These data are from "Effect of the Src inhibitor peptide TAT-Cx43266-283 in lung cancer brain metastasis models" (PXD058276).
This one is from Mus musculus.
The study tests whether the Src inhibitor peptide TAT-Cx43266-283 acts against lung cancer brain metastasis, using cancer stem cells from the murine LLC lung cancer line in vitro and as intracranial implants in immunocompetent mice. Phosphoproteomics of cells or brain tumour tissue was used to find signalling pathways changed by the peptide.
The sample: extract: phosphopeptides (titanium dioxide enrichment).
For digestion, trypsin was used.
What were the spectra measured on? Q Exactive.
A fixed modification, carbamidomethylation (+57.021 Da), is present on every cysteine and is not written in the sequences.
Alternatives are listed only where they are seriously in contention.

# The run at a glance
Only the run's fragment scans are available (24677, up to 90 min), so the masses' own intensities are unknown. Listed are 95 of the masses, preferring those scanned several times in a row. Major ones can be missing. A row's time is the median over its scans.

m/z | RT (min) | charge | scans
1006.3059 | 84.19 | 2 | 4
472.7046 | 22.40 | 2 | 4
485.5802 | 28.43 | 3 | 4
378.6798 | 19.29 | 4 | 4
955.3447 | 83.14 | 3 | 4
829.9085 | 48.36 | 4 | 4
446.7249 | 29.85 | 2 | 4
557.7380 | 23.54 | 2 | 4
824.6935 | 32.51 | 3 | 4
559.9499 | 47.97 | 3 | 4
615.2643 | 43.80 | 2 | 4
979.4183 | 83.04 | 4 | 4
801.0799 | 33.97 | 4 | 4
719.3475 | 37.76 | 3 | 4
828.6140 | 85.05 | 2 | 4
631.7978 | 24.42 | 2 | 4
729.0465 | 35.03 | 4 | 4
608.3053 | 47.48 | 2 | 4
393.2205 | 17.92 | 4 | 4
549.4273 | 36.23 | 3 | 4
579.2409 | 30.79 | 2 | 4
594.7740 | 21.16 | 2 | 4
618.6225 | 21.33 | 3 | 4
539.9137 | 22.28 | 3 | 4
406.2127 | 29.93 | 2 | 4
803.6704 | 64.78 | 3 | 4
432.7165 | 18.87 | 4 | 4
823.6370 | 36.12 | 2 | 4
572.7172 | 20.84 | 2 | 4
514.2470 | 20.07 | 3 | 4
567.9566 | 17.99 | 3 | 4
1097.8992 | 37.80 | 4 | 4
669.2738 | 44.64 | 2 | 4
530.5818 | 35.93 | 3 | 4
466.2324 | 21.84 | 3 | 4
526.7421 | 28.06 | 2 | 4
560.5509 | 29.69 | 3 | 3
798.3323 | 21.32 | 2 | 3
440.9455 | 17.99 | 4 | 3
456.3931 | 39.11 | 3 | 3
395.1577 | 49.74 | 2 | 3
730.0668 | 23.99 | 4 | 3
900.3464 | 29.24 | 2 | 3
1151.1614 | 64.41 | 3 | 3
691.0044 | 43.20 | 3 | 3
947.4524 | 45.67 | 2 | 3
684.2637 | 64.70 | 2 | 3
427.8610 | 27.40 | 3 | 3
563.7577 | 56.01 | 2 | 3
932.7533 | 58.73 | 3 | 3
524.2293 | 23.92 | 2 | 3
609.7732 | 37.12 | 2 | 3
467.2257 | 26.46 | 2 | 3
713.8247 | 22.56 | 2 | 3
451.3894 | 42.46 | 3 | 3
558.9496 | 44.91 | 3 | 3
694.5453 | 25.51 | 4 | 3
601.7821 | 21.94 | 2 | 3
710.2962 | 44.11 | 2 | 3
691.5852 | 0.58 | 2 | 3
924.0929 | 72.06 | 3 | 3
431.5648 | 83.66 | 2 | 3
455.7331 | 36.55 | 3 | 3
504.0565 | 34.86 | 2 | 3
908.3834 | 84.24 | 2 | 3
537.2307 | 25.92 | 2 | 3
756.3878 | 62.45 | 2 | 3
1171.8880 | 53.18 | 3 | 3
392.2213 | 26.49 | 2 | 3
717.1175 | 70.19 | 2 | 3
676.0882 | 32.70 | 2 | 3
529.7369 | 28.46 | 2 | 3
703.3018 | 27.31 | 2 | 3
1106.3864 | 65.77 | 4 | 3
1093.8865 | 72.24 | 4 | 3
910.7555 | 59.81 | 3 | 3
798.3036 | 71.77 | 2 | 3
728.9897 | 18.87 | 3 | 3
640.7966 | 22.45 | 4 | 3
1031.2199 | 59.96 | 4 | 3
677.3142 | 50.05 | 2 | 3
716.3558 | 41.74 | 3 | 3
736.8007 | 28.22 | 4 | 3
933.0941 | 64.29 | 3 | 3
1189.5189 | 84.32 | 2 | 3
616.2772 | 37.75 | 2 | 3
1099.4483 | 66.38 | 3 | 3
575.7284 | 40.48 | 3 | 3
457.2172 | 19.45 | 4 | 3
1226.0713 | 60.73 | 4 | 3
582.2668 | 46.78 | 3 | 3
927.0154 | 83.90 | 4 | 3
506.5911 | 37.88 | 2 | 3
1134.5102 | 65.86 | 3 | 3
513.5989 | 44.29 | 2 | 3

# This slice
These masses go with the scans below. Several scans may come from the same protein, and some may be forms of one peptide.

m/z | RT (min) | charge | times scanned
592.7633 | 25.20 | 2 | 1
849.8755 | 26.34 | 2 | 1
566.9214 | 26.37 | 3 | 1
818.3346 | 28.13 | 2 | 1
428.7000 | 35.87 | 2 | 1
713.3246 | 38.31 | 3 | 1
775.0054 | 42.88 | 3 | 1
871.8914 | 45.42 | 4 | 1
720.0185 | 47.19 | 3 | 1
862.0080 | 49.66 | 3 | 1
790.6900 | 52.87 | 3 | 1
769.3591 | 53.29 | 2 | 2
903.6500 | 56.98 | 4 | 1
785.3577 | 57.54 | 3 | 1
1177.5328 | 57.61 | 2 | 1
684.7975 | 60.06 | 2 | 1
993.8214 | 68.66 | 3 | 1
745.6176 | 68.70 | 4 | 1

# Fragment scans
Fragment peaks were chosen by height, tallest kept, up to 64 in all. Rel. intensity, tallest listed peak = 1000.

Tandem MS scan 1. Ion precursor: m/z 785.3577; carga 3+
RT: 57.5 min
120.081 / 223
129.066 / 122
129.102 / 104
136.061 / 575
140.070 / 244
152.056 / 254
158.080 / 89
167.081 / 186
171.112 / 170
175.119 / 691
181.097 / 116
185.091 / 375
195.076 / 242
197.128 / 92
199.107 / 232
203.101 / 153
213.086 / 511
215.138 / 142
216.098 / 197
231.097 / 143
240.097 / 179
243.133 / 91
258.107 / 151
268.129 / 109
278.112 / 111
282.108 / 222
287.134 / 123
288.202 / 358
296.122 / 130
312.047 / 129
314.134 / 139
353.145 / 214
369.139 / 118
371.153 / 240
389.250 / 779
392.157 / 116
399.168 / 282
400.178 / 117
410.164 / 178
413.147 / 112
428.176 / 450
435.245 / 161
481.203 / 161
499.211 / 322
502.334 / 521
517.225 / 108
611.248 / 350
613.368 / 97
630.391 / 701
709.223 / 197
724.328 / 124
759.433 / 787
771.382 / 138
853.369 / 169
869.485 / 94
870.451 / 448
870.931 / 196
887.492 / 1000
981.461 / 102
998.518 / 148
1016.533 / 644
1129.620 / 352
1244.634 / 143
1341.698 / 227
Leading candidate: ETTGGAPTMS(ph)PDLEQEQLTIR [0.98]
What each peak is: 129.066 (internal-GA) | 171.112 (internal-PT-CO) | 175.119 (y1) | 181.097 (internal-PT-H2O) | 197.128 (internal-LT-H2O) | 199.107 (internal-PT) | 203.101 (a2) | 213.086 (b2-H2O) | 215.138 (internal-LT) | 216.098 (internal-TGG) | 231.097 (b2) | 240.097 (internal-EQ-H2O) | 243.133 (internal-LE) | 258.107 (internal-EQ) | 287.134 (internal-TGGA) | 288.202 (y2) | 314.134 (b3-H2O) | 371.153 (b4-H2O) | 389.250 (y3) | 428.176 (b5-H2O) | 435.245 (y7-H2O++) | 499.211 (b6-H2O) | 502.334 (y4) | 517.225 (b6) | 613.368 (y5-NH3) | 630.391 (y5) | 709.223 (internal-PTMS(ph)PD) | 759.433 (y6) | 771.382 (y13-H3PO4++) | 869.485 (y7-H2O) | 887.492 (y7) | 998.518 (y8-H2O) | 1016.533 (y8) | 1129.620 (y9) | 1244.634 (y10) | 1341.698 (y11)

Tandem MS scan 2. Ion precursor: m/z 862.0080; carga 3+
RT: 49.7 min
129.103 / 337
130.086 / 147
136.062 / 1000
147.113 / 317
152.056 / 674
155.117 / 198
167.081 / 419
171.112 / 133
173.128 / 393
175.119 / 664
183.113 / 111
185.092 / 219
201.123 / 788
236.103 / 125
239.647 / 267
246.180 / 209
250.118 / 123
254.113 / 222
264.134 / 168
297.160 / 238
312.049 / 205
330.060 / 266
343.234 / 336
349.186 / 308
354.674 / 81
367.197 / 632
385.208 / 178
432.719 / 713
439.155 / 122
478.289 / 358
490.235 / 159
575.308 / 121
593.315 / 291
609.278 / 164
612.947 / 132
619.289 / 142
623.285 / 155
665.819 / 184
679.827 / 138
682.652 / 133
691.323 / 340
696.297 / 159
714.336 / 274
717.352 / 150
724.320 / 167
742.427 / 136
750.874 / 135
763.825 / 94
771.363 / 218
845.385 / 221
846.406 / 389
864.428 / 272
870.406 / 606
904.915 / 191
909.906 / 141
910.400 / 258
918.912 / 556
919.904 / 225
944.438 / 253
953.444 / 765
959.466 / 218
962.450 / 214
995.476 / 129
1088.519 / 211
Leading candidate: LSTT(ph)PS(ph)PTNS(ph)LHEDGVDDFRR [0.60]; LST(ph)TPS(ph)PTNS(ph)LHEDGVDDFRR [0.20]; LST(ph)T(ph)PSPTNS(ph)LHEDGVDDFRR [0.10]; LS(ph)TTPS(ph)PTNS(ph)LHEDGVDDFRR [0.05]
Localization is not certain.
What each peak is (top candidate): 173.128 (a2) | 175.119 (y1) | 183.113 (b2-H2O) | 201.123 (b2) | 239.647 (y3++) | 297.160 (y4++) | 354.674 (y5++) | 385.208 (b4-H3PO4) | 432.719 (y7++) | 439.155 (internal-HEDG) | 478.289 (y3) | 490.235 (y8++) | 575.308 (y4-H2O) | 593.315 (y4) | 623.285 (y10++) | 679.827 (y11++) | 691.323 (y5-NH3) | 714.336 (y12-H3PO4++) | 771.363 (y13-H3PO4++) | 864.428 (y7) | 870.406 (y15-H3PO4++) | 910.400 (y15-H2O++)

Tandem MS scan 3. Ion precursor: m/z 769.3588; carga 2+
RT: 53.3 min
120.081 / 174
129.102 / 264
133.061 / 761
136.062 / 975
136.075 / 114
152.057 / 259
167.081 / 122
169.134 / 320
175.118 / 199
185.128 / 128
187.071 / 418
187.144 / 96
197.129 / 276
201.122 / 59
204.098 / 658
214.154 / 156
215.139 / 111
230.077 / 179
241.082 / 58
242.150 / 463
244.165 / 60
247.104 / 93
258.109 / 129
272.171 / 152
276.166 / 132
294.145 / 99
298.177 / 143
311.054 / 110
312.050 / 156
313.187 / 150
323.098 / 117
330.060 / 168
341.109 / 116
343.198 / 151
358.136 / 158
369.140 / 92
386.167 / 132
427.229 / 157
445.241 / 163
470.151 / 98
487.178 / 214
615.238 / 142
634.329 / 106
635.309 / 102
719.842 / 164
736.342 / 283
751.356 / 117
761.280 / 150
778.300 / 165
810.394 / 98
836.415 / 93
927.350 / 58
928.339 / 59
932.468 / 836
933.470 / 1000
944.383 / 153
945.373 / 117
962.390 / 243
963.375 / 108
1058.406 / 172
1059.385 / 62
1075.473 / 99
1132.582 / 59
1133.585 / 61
Leading candidate: DNQEQYTTIQIAN [0.99]
What each peak is: 133.061 (y1) | 136.075 (imm Y) | 187.071 (y2-NH3) | 204.098 (y2) | 230.077 (b2) | 313.187 (internal-QIA) | 341.109 (b3-NH3) | 343.198 (internal-TIQ) | 358.136 (b3) | 386.167 (internal-QEQ) | 427.229 (y4-H2O) | 445.241 (y4) | 470.151 (b4-NH3) | 487.178 (b4) | 615.238 (b5) | 761.280 (b6-NH3) | 778.300 (b6) | 962.390 (b8-H2O) | 963.375 (b8-NH3) | 1075.473 (b9-H2O)

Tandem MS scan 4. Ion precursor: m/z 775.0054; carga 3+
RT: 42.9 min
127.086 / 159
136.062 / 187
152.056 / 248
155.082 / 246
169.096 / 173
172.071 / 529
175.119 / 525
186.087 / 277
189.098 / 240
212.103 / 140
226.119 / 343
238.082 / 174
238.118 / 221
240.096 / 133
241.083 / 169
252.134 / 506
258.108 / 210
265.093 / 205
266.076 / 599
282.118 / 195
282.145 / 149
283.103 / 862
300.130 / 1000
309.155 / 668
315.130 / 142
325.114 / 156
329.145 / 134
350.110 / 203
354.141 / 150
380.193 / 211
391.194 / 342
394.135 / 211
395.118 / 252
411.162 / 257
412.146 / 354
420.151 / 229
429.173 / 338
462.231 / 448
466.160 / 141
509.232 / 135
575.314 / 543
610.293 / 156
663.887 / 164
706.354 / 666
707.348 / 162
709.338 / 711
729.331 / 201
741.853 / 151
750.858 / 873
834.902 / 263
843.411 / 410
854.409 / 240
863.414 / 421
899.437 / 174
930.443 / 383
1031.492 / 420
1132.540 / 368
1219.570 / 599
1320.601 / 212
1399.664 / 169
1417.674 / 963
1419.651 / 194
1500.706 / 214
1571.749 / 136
Leading candidate: NGQEAGPAT(ph)PTSTTSHMLASER [0.99]
What each peak is: 127.086 (internal-GP-CO) | 155.082 (internal-GP) | 169.096 (internal-PA) | 172.071 (b2) | 175.119 (y1) | 186.087 (internal-GQ) | 226.119 (internal-AGP) | 240.096 (internal-QE-H2O) | 258.108 (internal-QE) | 282.118 (b3-H2O) | 283.103 (b3-NH3) | 300.130 (b3) | 315.130 (internal-GQE) | 329.145 (internal-QEA) | 350.110 (internal-PAT(ph)) | 391.194 (y3) | 411.162 (b4-H2O) | 412.146 (b4-NH3) | 429.173 (b4) | 462.231 (y4) | 575.314 (y5) | 610.293 (y11++) | 706.354 (y6) | 709.338 (y13++) | 750.858 (y14-H3PO4++) | 834.902 (y16-H3PO4++) | 843.411 (y7) | 863.414 (y17-H3PO4++) | 930.443 (y8) | 1031.492 (y9) | 1132.540 (y10) | 1219.570 (y11) | 1399.664 (y13-H2O) | 1417.674 (y13) | 1500.706 (y14-H3PO4) | 1571.749 (y15-H3PO4)

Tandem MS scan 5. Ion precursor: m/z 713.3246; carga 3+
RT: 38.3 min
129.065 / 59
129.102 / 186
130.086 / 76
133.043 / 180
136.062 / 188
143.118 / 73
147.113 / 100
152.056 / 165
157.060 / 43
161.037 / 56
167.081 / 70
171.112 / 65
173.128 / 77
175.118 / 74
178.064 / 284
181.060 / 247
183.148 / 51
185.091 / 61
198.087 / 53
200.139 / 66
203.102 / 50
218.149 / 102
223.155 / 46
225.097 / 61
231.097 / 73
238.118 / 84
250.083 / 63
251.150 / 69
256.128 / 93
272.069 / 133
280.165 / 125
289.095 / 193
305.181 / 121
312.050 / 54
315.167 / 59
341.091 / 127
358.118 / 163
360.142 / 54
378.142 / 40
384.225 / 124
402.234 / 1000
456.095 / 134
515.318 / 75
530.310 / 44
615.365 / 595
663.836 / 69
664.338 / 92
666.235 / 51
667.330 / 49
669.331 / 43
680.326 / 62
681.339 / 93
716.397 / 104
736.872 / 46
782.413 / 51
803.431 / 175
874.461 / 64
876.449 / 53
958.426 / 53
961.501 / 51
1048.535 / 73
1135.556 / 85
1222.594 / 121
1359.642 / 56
Leading candidate: CQS(ph)PILHSSSSASSNIPSAK [0.99]
What each peak is: 129.102 (y1-H2O) | 130.086 (y1-NH3) | 133.043 (a1) | 147.113 (y1) | 167.081 (internal-PS-H2O) | 185.091 (internal-PS) | 200.139 (y2-H2O) | 218.149 (y2) | 223.155 (internal-LH-CO) | 225.097 (internal-HS) | 238.118 (internal-PSA-H2O) | 251.150 (internal-LH) | 256.128 (internal-PSA) | 272.069 (b2-NH3) | 289.095 (b2) | 305.181 (y3) | 315.167 (internal-SNI) | 358.118 (b3-H3PO4) | 378.142 (internal-S(ph)PI) | 384.225 (y4-H2O) | 402.234 (y4) | 456.095 (b3) | 515.318 (y5) | 666.235 (b5) | 680.326 (y14++) | 681.339 (b6-H3PO4) | 716.397 (y7) | 736.872 (y15++) | 803.431 (y8) | 874.461 (y9) | 876.449 (y18-H3PO4++) | 961.501 (y10) | 1048.535 (y11) | 1135.556 (y12) | 1222.594 (y13) | 1359.642 (y14)

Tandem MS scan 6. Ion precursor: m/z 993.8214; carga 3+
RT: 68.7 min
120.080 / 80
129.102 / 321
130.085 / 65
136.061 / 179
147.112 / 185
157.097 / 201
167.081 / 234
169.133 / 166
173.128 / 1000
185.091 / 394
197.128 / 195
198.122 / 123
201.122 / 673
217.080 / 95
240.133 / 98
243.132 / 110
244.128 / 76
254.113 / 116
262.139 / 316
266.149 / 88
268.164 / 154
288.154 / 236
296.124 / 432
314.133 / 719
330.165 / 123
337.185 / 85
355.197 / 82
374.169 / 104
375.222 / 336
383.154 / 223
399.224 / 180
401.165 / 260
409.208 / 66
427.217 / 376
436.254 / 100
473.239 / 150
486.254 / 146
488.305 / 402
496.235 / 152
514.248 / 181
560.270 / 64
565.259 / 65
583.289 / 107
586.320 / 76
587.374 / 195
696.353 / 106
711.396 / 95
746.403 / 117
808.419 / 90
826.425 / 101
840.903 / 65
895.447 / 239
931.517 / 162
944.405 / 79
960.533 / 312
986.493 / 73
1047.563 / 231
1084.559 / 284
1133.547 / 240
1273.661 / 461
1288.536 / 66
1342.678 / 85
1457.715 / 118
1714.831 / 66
Leading candidate: SLSPSELPVASVEKDS(ph)PESPFEVIIDK [0.95]
What each peak is: 120.080 (imm F) | 129.102 (y1-H2O) | 130.085 (y1-NH3) | 147.112 (y1) | 157.097 (internal-SP-CO) | 167.081 (internal-SP-H2O) | 169.133 (internal-PV-CO) | 173.128 (a2) | 185.091 (internal-SP) | 197.128 (internal-PV) | 201.122 (b2) | 217.080 (internal-SE) | 243.132 (internal-EL) | 244.128 (y2-H2O) | 262.139 (y2) | 268.164 (internal-PVA) | 288.154 (b3) | 296.124 (internal-PSE-H2O) | 314.133 (internal-PSE) | 330.165 (internal-SEL) | 355.197 (internal-PVAS) | 374.169 (internal-PFE) | 375.222 (y3) | 401.165 (internal-SPSE) | 427.217 (internal-PSEL) | 473.239 (internal-PFEV) | 488.305 (y4) | 586.320 (internal-PFEVI) | 587.374 (y5) | 696.353 (b7-H2O) | 960.533 (y8) | 986.493 (y18-H3PO4++) | 1047.563 (y9) | 1084.559 (y20-H3PO4++) | 1133.547 (y20++) | 1273.661 (y11) | 1342.678 (y12-H3PO4) | 1457.715 (y13-H3PO4) | 1714.831 (y15-H3PO4)

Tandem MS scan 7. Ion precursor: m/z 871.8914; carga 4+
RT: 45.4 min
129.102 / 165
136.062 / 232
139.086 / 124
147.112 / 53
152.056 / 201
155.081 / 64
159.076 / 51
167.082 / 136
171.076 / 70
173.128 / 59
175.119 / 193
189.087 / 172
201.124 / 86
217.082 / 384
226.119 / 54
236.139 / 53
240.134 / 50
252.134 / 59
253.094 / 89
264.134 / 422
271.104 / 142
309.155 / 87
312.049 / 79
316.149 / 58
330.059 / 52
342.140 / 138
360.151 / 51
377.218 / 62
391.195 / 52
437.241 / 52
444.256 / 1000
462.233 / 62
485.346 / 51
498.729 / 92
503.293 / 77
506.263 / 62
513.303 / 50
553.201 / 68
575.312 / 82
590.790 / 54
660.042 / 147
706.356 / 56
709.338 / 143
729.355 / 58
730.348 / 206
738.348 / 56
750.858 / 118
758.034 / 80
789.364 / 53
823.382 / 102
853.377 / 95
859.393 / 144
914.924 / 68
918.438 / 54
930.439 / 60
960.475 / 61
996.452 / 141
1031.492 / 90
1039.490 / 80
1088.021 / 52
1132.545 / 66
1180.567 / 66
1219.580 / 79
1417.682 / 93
Relative to scan 4, the neutral mass is about 1161.54 Da heavier. Shared peaks include scan 4's y5, y6, y8, y9, y10, y11, y13 and y13++.
Leading candidate: SEVTGETSLEKN(deam)GQEAGPAT(ph)PTSTTSHMLASER [0.70]; SEVTGETSLEKNGQEAGPAT(ph)PTSTTSHMLASER picked at isotope +1 [0.15]
Deamidation and a 13C precursor both add about 1 Da.
What each peak is (top candidate): 175.119 (y1) | 189.087 (a2) | 217.082 (b2) | 226.119 (internal-AGP) | 316.149 (b3) | 391.195 (y3) | 462.233 (y4) | 575.312 (y5) | 706.356 (y6) | 709.338 (y13++) | 750.858 (y14-H3PO4++) | 930.439 (y8) | 1031.492 (y9) | 1132.545 (y10) | 1219.580 (y11) | 1417.682 (y13)

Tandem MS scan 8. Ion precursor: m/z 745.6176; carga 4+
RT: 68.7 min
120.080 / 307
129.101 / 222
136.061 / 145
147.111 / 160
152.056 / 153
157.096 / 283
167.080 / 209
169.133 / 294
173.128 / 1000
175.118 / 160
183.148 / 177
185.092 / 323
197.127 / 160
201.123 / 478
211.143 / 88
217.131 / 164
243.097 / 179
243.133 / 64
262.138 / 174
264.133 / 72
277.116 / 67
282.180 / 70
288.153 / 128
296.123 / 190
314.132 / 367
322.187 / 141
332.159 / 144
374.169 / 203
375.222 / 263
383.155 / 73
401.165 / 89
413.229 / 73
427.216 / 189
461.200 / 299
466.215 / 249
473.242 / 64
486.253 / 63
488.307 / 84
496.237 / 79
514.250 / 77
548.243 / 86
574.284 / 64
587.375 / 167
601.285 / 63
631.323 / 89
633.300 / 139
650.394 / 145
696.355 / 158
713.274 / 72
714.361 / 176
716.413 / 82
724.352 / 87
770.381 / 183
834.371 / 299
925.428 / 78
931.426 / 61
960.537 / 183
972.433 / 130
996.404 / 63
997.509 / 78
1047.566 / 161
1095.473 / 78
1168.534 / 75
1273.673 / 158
The same neutral mass as scan 6, at another charge and at about the same time. Shared peaks include that scan's y1, y2, y3, y4, y5, y8, y9 and y11.
Leading candidate: SLSPSELPVASVEKDS(ph)PESPFEVIIDK [0.70]; SLSPSELPVAS(ph)VEKDSPESPFEVIIDK [0.25]
Localization is not certain.
What each peak is (top candidate): 120.080 (imm F) | 129.101 (y1-H2O) | 147.111 (y1) | 173.128 (a2) | 201.123 (b2) | 262.138 (y2) | 288.153 (b3) | 296.123 (internal-PSE-H2O) | 314.132 (internal-PSE) | 332.159 (internal-SPF) | 374.169 (internal-PFE) | 375.222 (y3) | 401.165 (internal-SPSE) | 427.216 (internal-PSEL) | 461.200 (internal-ESPF) | 488.307 (y4) | 587.375 (y5) | 601.285 (b6) | 696.355 (b7-H2O) | 714.361 (b7) | 716.413 (y6) | 960.537 (y8) | 1047.566 (y9) | 1273.673 (y11)

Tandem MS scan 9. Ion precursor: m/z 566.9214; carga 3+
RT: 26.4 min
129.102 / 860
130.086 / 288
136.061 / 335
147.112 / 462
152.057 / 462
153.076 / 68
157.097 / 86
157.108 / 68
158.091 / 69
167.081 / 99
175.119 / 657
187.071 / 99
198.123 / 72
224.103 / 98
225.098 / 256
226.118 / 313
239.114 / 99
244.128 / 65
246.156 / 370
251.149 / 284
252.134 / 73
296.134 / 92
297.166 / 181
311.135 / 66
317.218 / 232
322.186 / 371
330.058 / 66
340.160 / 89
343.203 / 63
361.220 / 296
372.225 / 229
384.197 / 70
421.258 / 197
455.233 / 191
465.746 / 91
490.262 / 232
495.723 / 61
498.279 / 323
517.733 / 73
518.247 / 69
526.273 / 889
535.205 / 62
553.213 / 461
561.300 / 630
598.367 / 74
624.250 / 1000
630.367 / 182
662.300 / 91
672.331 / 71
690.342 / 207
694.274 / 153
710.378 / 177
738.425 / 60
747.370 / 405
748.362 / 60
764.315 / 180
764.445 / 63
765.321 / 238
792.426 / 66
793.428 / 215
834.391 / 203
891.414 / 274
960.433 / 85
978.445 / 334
Leading candidate: RAS(ph)SAAPSGSGEAESVR [0.95]
What each peak is: 157.108 (y1-H2O) | 158.091 (y1-NH3) | 175.119 (y1) | 187.071 (internal-GE) | 297.166 (b3-H3PO4) | 361.220 (y3) | 384.197 (b4-H3PO4) | 455.233 (b5-H3PO4) | 490.262 (y4) | 526.273 (b6-H3PO4) | 535.205 (b5-H2O) | 553.213 (b5) | 561.300 (y5) | 624.250 (b6) | 672.331 (y6-H2O) | 690.342 (y6) | 747.370 (y7) | 834.391 (y8) | 891.414 (y9) | 960.433 (y10-H2O) | 978.445 (y10)

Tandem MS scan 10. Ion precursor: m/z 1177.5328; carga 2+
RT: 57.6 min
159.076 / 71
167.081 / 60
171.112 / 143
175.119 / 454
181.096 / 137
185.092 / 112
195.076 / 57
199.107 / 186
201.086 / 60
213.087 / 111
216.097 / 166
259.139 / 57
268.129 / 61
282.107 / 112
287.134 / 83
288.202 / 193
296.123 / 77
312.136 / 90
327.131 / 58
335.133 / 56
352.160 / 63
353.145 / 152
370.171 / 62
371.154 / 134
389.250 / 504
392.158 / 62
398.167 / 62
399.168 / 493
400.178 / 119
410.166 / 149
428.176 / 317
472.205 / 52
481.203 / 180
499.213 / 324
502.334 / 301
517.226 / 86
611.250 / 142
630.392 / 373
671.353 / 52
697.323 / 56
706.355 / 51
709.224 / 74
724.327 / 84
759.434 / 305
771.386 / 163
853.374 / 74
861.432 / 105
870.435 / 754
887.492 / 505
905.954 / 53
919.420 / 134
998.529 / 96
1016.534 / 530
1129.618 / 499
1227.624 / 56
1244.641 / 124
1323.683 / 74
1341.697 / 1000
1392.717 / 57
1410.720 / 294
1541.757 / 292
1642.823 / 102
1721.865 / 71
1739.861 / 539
The same neutral mass as scan 1, in a different charge state and at about the same time. The peaks in common include scan 1's y4, y5, y6, y7, y8, y9, y10 and y11.
Leading candidate: ETTGGAPTMS(ph)PDLEQEQLTIR [0.99]
What each peak is: 159.076 (internal-TG) | 171.112 (internal-PT-CO) | 175.119 (y1) | 181.096 (internal-PT-H2O) | 199.107 (internal-PT) | 213.087 (b2-H2O) | 216.097 (internal-TGG) | 287.134 (internal-TGGA) | 288.202 (y2) | 371.154 (b4-H2O) | 389.250 (y3) | 428.176 (b5-H2O) | 499.213 (b6-H2O) | 502.334 (y4) | 517.226 (b6) | 630.392 (y5) | 671.353 (y11++) | 709.224 (internal-PTMS(ph)PD) | 759.434 (y6) | 771.386 (y13-H3PO4++) | 870.435 (y15-H3PO4++) | 887.492 (y7) | 905.954 (y16-H3PO4++) | 919.420 (y15++) | 998.529 (y8-H2O) | 1016.534 (y8) | 1129.618 (y9) | 1227.624 (y10-NH3) | 1244.641 (y10) | 1323.683 (y11-H2O) | 1341.697 (y11) | 1410.720 (y12-H3PO4) | 1541.757 (y13-H3PO4) | 1739.861 (y15-H3PO4)

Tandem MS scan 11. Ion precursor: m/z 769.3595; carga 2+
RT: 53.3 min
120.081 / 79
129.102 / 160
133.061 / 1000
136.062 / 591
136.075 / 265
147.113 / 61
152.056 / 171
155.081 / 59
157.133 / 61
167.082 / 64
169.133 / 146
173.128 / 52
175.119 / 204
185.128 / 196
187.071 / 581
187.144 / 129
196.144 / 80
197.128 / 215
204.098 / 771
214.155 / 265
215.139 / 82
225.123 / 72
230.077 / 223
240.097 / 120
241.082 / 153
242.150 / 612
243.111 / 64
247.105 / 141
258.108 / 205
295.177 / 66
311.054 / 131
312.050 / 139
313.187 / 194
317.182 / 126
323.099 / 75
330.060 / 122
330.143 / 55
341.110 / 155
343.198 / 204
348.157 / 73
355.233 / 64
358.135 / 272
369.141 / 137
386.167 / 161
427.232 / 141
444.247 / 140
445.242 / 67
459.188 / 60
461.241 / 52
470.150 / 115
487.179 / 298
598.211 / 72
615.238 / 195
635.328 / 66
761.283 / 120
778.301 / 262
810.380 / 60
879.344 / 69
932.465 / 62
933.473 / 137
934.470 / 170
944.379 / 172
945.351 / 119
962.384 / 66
The same precursor as scan 3 and at about the same time. Shared peaks include scan 3's b2, b3, b4, b5, b6, y1, y2 and y4.
Leading candidate: DNQEQYTTIQIAN [0.99]
What each peak is: 133.061 (y1) | 136.075 (imm Y) | 157.133 (internal-IA-CO) | 185.128 (internal-IA) | 187.071 (y2-NH3) | 187.144 (internal-TI-CO) | 197.128 (internal-TI-H2O) | 204.098 (y2) | 214.155 (internal-IQ-CO) | 215.139 (internal-TI) | 230.077 (b2) | 240.097 (internal-QE-H2O) | 242.150 (internal-IQ) | 243.111 (internal-NQ) | 258.108 (internal-QE) | 313.187 (internal-QIA) | 317.182 (y3) | 330.143 (a3) | 341.110 (b3-NH3) | 343.198 (internal-TIQ) | 355.233 (internal-IQI) | 358.135 (b3) | 386.167 (internal-QEQ) | 427.232 (y4-H2O) | 444.247 (internal-TTIQ) | 445.242 (y4) | 470.150 (b4-NH3) | 487.179 (b4) | 598.211 (b5-NH3) | 615.238 (b5) | 778.301 (b6) | 879.344 (b7) | 962.384 (b8-H2O)

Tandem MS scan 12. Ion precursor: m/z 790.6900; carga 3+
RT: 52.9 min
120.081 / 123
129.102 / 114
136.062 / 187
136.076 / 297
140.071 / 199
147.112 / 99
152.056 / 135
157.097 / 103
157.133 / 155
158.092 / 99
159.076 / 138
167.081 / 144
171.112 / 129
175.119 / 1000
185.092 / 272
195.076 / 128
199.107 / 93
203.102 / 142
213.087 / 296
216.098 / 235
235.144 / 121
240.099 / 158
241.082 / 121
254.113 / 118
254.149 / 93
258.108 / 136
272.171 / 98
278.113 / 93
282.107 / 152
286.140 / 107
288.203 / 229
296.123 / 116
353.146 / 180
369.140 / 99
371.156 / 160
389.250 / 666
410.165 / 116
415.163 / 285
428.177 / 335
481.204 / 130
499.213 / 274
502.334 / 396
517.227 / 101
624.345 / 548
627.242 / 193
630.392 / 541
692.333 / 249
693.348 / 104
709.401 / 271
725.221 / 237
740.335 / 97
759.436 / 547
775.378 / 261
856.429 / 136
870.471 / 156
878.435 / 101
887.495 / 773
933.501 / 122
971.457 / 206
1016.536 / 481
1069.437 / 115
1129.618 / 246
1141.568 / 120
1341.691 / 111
Compared with scan 1, the neutral mass is about 16.00 Da heavier. Recurring here: scan 1's y3, y4, y5, y6, y7, y8, y9 and y11.
Leading candidate: ETTGGAPTM(ox)S(ph)PDLEQEQLTIR [0.90]; ETTGGAPT(ph)M(ox)SPDLEQEQLTIR [0.10]
Localization is not certain.
What each peak is (top candidate): 158.092 (y1-NH3) | 159.076 (internal-TG) | 171.112 (internal-PT-CO) | 175.119 (y1) | 199.107 (internal-PT) | 203.102 (a2) | 213.087 (b2-H2O) | 216.098 (internal-TGG) | 240.099 (internal-EQ-H2O) | 258.108 (internal-EQ) | 288.203 (y2) | 371.156 (b4-H2O) | 389.250 (y3) | 428.177 (b5-H2O) | 499.213 (b6-H2O) | 502.334 (y4) | 517.227 (b6) | 630.392 (y5) | 725.221 (internal-PTM(ox)S(ph)PD) | 759.436 (y6) | 870.471 (y7-NH3) | 878.435 (y15-H3PO4++) | 887.495 (y7) | 1016.536 (y8) | 1129.618 (y9) | 1341.691 (y11)

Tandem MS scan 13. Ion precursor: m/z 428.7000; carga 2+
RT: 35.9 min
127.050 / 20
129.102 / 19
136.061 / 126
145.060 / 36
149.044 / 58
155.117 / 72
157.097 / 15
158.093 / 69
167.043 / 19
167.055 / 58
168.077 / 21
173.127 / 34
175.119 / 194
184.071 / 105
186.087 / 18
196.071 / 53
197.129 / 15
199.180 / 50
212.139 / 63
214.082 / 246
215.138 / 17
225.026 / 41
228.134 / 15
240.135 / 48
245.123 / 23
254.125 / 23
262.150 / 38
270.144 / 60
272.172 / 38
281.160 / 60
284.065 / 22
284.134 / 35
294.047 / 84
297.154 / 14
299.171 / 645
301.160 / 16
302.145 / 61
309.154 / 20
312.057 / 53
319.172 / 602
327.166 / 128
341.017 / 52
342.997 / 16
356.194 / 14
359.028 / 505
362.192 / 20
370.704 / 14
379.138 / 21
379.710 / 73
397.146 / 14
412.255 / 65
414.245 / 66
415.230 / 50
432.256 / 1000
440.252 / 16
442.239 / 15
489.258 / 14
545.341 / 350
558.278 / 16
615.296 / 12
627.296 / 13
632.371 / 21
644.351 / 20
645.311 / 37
Leading candidate: S(ph)GSIIGSR [0.95]
What each peak is: 127.050 (b2-H3PO4) | 145.060 (internal-GS) | 158.093 (y1-NH3) | 175.119 (y1) | 214.082 (b3-H3PO4) | 225.026 (b2) | 245.123 (y2-NH3) | 262.150 (y2) | 284.065 (a3) | 294.047 (b3-H2O) | 301.160 (y3-H2O) | 302.145 (y3-NH3) | 312.057 (b3) | 319.172 (y3) | 327.166 (b4-H3PO4) | 379.710 (parent-H3PO4++) | 414.245 (y4-H2O) | 415.230 (y4-NH3) | 432.256 (y4) | 440.252 (b5-H3PO4) | 545.341 (y5) | 632.371 (y6)

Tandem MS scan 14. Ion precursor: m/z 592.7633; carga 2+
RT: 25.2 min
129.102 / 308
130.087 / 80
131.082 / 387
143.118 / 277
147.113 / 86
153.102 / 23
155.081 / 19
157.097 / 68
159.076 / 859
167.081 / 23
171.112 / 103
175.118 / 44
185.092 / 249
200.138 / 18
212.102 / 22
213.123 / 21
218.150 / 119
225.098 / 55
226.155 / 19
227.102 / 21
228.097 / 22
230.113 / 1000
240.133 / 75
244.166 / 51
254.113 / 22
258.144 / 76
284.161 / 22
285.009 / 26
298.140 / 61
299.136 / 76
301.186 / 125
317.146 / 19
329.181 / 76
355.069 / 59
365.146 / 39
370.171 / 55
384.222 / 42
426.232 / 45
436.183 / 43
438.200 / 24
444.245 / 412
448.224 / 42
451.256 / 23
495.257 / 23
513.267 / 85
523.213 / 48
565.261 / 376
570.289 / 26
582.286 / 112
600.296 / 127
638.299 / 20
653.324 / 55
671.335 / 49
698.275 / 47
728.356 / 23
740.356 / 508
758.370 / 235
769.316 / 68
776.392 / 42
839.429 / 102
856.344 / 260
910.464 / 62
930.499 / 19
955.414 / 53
Leading candidate: SAAVSASS(ph)PEAK [0.90]; SAAVSAS(ph)SPEAK [0.05]
Localization is not certain.
What each peak is (top candidate): 129.102 (y1-H2O) | 130.087 (y1-NH3) | 131.082 (a2) | 143.118 (internal-AV-CO) | 147.113 (y1) | 159.076 (b2) | 171.112 (internal-AV) | 200.138 (y2-H2O) | 212.102 (b3-H2O) | 218.150 (y2) | 227.102 (internal-PE) | 230.113 (b3) | 240.133 (internal-AVS-H2O) | 258.144 (internal-AVS) | 298.140 (internal-PEA) | 301.186 (a4) | 329.181 (b4) | 426.232 (y4-H2O) | 444.245 (y4) | 513.267 (y5-H3PO4) | 600.296 (y6-H3PO4) | 671.335 (y7-H3PO4) | 698.275 (y6) | 740.356 (b9-H3PO4) | 758.370 (y8-H3PO4) | 769.316 (y7) | 856.344 (y8) | 955.414 (y9)

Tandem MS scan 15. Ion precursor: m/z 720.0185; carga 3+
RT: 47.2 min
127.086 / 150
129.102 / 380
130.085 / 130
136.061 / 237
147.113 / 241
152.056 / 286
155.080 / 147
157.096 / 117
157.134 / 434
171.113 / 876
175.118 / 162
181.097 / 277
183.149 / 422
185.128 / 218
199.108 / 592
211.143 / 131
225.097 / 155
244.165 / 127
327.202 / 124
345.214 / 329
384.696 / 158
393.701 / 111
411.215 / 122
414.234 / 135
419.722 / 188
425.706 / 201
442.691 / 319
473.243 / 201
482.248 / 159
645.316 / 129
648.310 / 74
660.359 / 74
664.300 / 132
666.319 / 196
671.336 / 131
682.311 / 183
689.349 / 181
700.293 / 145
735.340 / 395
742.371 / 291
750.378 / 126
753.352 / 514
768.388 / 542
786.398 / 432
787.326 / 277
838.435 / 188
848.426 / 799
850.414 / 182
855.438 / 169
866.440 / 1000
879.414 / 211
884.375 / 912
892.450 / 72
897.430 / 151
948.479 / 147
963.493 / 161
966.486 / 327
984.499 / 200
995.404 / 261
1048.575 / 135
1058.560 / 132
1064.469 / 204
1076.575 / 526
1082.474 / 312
Leading candidate: ALEQSHSLPLPTPSSTS(ph)PTK [0.95]
What each peak is: 129.102 (y1-H2O) | 130.085 (y1-NH3) | 147.113 (y1) | 157.134 (a2) | 171.113 (internal-PT-CO) | 181.097 (internal-PT-H2O) | 183.149 (internal-LP-CO) | 185.128 (b2) | 199.108 (internal-PT) | 211.143 (internal-LP) | 225.097 (internal-SH) | 327.202 (y3-H2O) | 345.214 (y3) | 393.701 (y8-H3PO4++) | 414.234 (y4-H3PO4) | 442.691 (y8++) | 473.243 (b9-H2O++) | 482.248 (b9++) | 648.310 (b6-H2O) | 666.319 (b6) | 689.349 (y7-H3PO4) | 700.293 (y6) | 735.340 (b7-H2O) | 753.352 (b7) | 786.398 (y8-H3PO4) | 787.326 (y7) | 848.426 (b8-H2O) | 866.440 (b8) | 884.375 (y8) | 963.493 (b9) | 984.499 (y10-H3PO4) | 1048.575 (a10) | 1058.560 (b10-H2O) | 1064.469 (y10-H2O) | 1076.575 (b10) | 1082.474 (y10)

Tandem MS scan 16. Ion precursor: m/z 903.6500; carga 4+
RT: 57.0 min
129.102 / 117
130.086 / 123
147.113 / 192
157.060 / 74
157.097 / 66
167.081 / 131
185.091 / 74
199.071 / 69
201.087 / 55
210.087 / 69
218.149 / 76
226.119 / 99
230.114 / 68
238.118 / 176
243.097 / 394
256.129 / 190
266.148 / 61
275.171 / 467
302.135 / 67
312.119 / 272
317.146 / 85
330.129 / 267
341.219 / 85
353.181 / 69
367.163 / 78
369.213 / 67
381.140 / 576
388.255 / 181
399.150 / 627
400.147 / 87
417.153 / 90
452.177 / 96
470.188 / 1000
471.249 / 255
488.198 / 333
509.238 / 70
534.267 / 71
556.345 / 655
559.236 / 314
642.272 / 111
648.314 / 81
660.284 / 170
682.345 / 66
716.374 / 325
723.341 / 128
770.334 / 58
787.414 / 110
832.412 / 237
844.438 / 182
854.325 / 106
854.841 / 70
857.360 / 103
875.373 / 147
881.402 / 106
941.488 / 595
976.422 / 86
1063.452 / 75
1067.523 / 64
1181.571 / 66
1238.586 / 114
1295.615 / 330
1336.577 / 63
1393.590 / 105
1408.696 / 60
Leading candidate: (ac)-AESSAATQSPSVSSSSSGAEPSALGGGGGS(ph)PGACPALGAK [0.99]
What each peak is: 129.102 (y1-H2O) | 130.086 (y1-NH3) | 147.113 (y1) | 157.097 (internal-SP-CO) | 167.081 (internal-SP-H2O) | 185.091 (internal-SP) | 201.087 (internal-AE) | 218.149 (y2) | 226.119 (internal-PGA) | 230.114 (internal-TQ) | 238.118 (internal-PSA-H2O) | 243.097 (b2) | 256.129 (internal-PSA) | 275.171 (y3) | 302.135 (a3) | 312.119 (b3-H2O) | 317.146 (internal-TQS) | 330.129 (b3) | 369.213 (internal-PSAL) | 388.255 (y4) | 399.150 (b4-H2O) | 470.188 (b5-H2O) | 471.249 (y10++) | 488.198 (b5) | 534.267 (y12-H3PO4++) | 556.345 (y6) | 559.236 (b6) | 642.272 (b7-H2O) | 648.314 (y16-H3PO4++) | 660.284 (b7) | 716.374 (y7) | 770.334 (b8-H2O) | 787.414 (y8) | 832.412 (y20-H3PO4++) | 844.438 (y9) | 857.360 (b9-H2O) | 875.373 (b9) | 881.402 (y20++) | 941.488 (y10) | 1067.523 (y12-H3PO4) | 1181.571 (y14-H3PO4) | 1238.586 (y15-H3PO4) | 1295.615 (y16-H3PO4) | 1336.577 (y15) | 1393.590 (y16) | 1408.696 (y17-H3PO4)

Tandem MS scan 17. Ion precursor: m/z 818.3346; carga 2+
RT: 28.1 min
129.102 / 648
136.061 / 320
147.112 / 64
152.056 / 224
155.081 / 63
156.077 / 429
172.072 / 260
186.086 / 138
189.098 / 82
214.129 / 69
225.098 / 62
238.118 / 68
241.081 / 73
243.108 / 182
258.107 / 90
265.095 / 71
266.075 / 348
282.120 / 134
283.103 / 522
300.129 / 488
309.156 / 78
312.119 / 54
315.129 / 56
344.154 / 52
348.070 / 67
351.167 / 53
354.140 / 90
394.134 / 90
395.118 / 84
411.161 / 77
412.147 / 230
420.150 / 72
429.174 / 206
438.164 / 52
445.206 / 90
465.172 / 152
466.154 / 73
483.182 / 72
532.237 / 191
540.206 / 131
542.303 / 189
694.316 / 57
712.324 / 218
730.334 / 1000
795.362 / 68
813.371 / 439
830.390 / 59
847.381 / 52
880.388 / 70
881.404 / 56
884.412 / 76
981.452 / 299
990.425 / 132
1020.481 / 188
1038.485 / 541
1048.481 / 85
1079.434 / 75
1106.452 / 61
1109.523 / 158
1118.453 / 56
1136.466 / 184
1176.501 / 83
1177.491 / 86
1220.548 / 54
Relative to scan 4, this peptide measures about 687.34 Da lighter. Shared peaks include scan 4's b2, b3 and b4. Moved by the same mass: scan 4's y7 to 156.077 (y1 here), y8 to 243.108 (y2 here), y9 to 344.154 (y3 here), y10 to 445.206 (y4 here), y11 to 532.237 (y5 here).
Leading candidate: NGQEAGPAT(ph)PTSTTSH [0.95]
What each peak is: 155.081 (internal-GP) | 156.077 (y1) | 172.072 (b2) | 186.086 (internal-GQ) | 225.098 (y2-H2O) | 243.108 (y2) | 258.107 (internal-QE) | 282.120 (b3-H2O) | 283.103 (b3-NH3) | 300.129 (b3) | 315.129 (internal-GQE) | 344.154 (y3) | 411.161 (b4-H2O) | 412.147 (b4-NH3) | 429.174 (b4) | 445.206 (y4) | 483.182 (b5-NH3) | 532.237 (y5) | 540.206 (b6-NH3) | 712.324 (y7-H2O) | 730.334 (y7) | 813.371 (y8-H3PO4) | 884.412 (y9-H3PO4) | 981.452 (y10-H3PO4) | 1038.485 (y11-H3PO4) | 1079.434 (y10) | 1109.523 (y12-H3PO4) | 1118.453 (y11-H2O) | 1136.466 (y11)

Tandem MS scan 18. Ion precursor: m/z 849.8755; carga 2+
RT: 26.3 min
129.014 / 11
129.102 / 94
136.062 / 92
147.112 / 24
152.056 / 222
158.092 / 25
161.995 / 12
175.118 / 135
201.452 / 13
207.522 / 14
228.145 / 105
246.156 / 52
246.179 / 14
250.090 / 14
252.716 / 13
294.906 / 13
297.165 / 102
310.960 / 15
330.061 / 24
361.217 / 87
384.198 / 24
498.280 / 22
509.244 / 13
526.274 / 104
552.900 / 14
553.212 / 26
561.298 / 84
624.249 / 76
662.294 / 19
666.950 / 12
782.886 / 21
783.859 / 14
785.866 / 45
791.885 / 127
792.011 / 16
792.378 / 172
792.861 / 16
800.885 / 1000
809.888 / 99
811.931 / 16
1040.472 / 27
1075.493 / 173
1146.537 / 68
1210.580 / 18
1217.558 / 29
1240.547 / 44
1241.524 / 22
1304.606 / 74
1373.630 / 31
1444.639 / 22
Same neutral mass as scan 9, in a different charge state and at about the same time. Recurring here: scan 9's b5, b6, y1, y3 and y5.
Leading candidate: RAS(ph)SAAPSGSGEAESVR [0.99]
What each peak is: 158.092 (y1-NH3) | 175.118 (y1) | 228.145 (b2) | 297.165 (b3-H3PO4) | 361.217 (y3) | 384.198 (b4-H3PO4) | 526.274 (b6-H3PO4) | 553.212 (b5) | 561.298 (y5) | 624.249 (b6) | 800.885 (parent-H3PO4++) | 1040.472 (b12-H3PO4) | 1075.493 (y11) | 1146.537 (y12) | 1240.547 (b14-H3PO4) | 1304.606 (y14) | 1373.630 (y15-H3PO4)

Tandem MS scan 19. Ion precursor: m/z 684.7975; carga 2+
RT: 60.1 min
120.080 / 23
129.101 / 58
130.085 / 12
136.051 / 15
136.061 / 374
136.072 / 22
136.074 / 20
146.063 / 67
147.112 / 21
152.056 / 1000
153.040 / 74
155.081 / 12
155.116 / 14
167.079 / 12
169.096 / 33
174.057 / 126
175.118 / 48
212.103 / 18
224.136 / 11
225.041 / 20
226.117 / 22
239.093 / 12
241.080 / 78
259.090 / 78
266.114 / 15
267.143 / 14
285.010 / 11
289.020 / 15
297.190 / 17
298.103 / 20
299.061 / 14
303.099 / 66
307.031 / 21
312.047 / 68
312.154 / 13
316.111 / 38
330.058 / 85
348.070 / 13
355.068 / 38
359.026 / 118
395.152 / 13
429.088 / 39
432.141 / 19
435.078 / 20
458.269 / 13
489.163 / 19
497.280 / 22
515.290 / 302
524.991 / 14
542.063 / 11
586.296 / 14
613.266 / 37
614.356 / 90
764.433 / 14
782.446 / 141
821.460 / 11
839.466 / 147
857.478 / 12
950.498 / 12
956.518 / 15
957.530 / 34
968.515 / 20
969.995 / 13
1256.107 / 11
Leading candidate: (ac)-MEEGPAVGTLS(ph)R [0.70]; (ac)-MEEGPAVGT(ph)LSR [0.25]
Localization is not certain.
What each peak is (top candidate): 146.063 (a1) | 174.057 (b1) | 175.118 (y1) | 226.117 (internal-GPA) | 298.103 (internal-EEG-H2O) | 303.099 (b2) | 316.111 (internal-EEG) | 432.141 (b3) | 458.269 (y4-H3PO4) | 489.163 (b4) | 515.290 (y5-H3PO4) | 613.266 (y5) | 614.356 (y6-H3PO4) | 782.446 (y8-H3PO4) | 839.466 (y9-H3PO4) | 968.515 (y10-H3PO4)

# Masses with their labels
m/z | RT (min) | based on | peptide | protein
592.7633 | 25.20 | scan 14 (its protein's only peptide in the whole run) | SAAVSASS(ph)PEAK (site uncertain) | Msh6 (rests on one peptide)
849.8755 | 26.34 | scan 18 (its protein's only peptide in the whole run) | RAS(ph)SAAPSGSGEAESVR | Pank2 (rests on one peptide)
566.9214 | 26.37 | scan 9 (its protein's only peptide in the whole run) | RAS(ph)SAAPSGSGEAESVR | Pank2 (rests on one peptide)
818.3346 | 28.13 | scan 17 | NGQEAGPAT(ph)PTSTTSH | Ifi204 (or a close relative)
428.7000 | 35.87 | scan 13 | S(ph)GSIIGSR | Srsf7
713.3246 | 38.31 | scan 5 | CQS(ph)PILHSSSSASSNIPSAK | Ifi204
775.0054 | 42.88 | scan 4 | NGQEAGPAT(ph)PTSTTSHMLASER | Ifi204 (or a close relative)
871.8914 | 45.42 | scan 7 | SEVTGETSLEKN(deam)GQEAGPAT(ph)PTSTTSHMLASER (uncertain) | Ifi204 (or a close relative)
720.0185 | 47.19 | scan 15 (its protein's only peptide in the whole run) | ALEQSHSLPLPTPSSTS(ph)PTK | Mcf2l (rests on one peptide)
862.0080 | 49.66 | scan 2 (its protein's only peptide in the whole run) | LSTT(ph)PS(ph)PTNS(ph)LHEDGVDDFRR (site uncertain) | Tox4 (rests on one peptide)
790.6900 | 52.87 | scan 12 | ETTGGAPTM(ox)S(ph)PDLEQEQLTIR (site uncertain) | Rtn3
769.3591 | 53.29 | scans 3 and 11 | DNQEQYTTIQIAN | Ifi204 (or a close relative)
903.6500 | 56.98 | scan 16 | (ac)-AESSAATQSPSVSSSSSGAEPSALGGGGGS(ph)PGACPALGAK | Rtn3
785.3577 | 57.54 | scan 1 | ETTGGAPTMS(ph)PDLEQEQLTIR | Rtn3
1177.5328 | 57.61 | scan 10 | ETTGGAPTMS(ph)PDLEQEQLTIR | Rtn3
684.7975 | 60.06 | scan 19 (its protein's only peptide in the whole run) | (ac)-MEEGPAVGTLS(ph)R (site uncertain) | Bloc1s4 (rests on one peptide)
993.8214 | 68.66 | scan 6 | SLSPSELPVASVEKDS(ph)PESPFEVIIDK | Rtn3
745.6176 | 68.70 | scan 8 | SLSPSELPVASVEKDS(ph)PESPFEVIIDK (site uncertain) | Rtn3

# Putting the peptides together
- Scans 1, 6, 8, 10, 12 and 16: 3 peptides of Reticulon-3 (Rtn3, Q9ES97). These scans cover residues 2-41, 215-241 and 664-684 of its 964 residues.
- Scans 3, 4, 5, 7, 11 and 17: 5 peptides of Interferon-activable protein 204 (Ifi204, P0DOV2). These scans cover residues 38-50, 87-119 and 188-207 of its 619 residues. 4 of the peptides could also come from a close relative.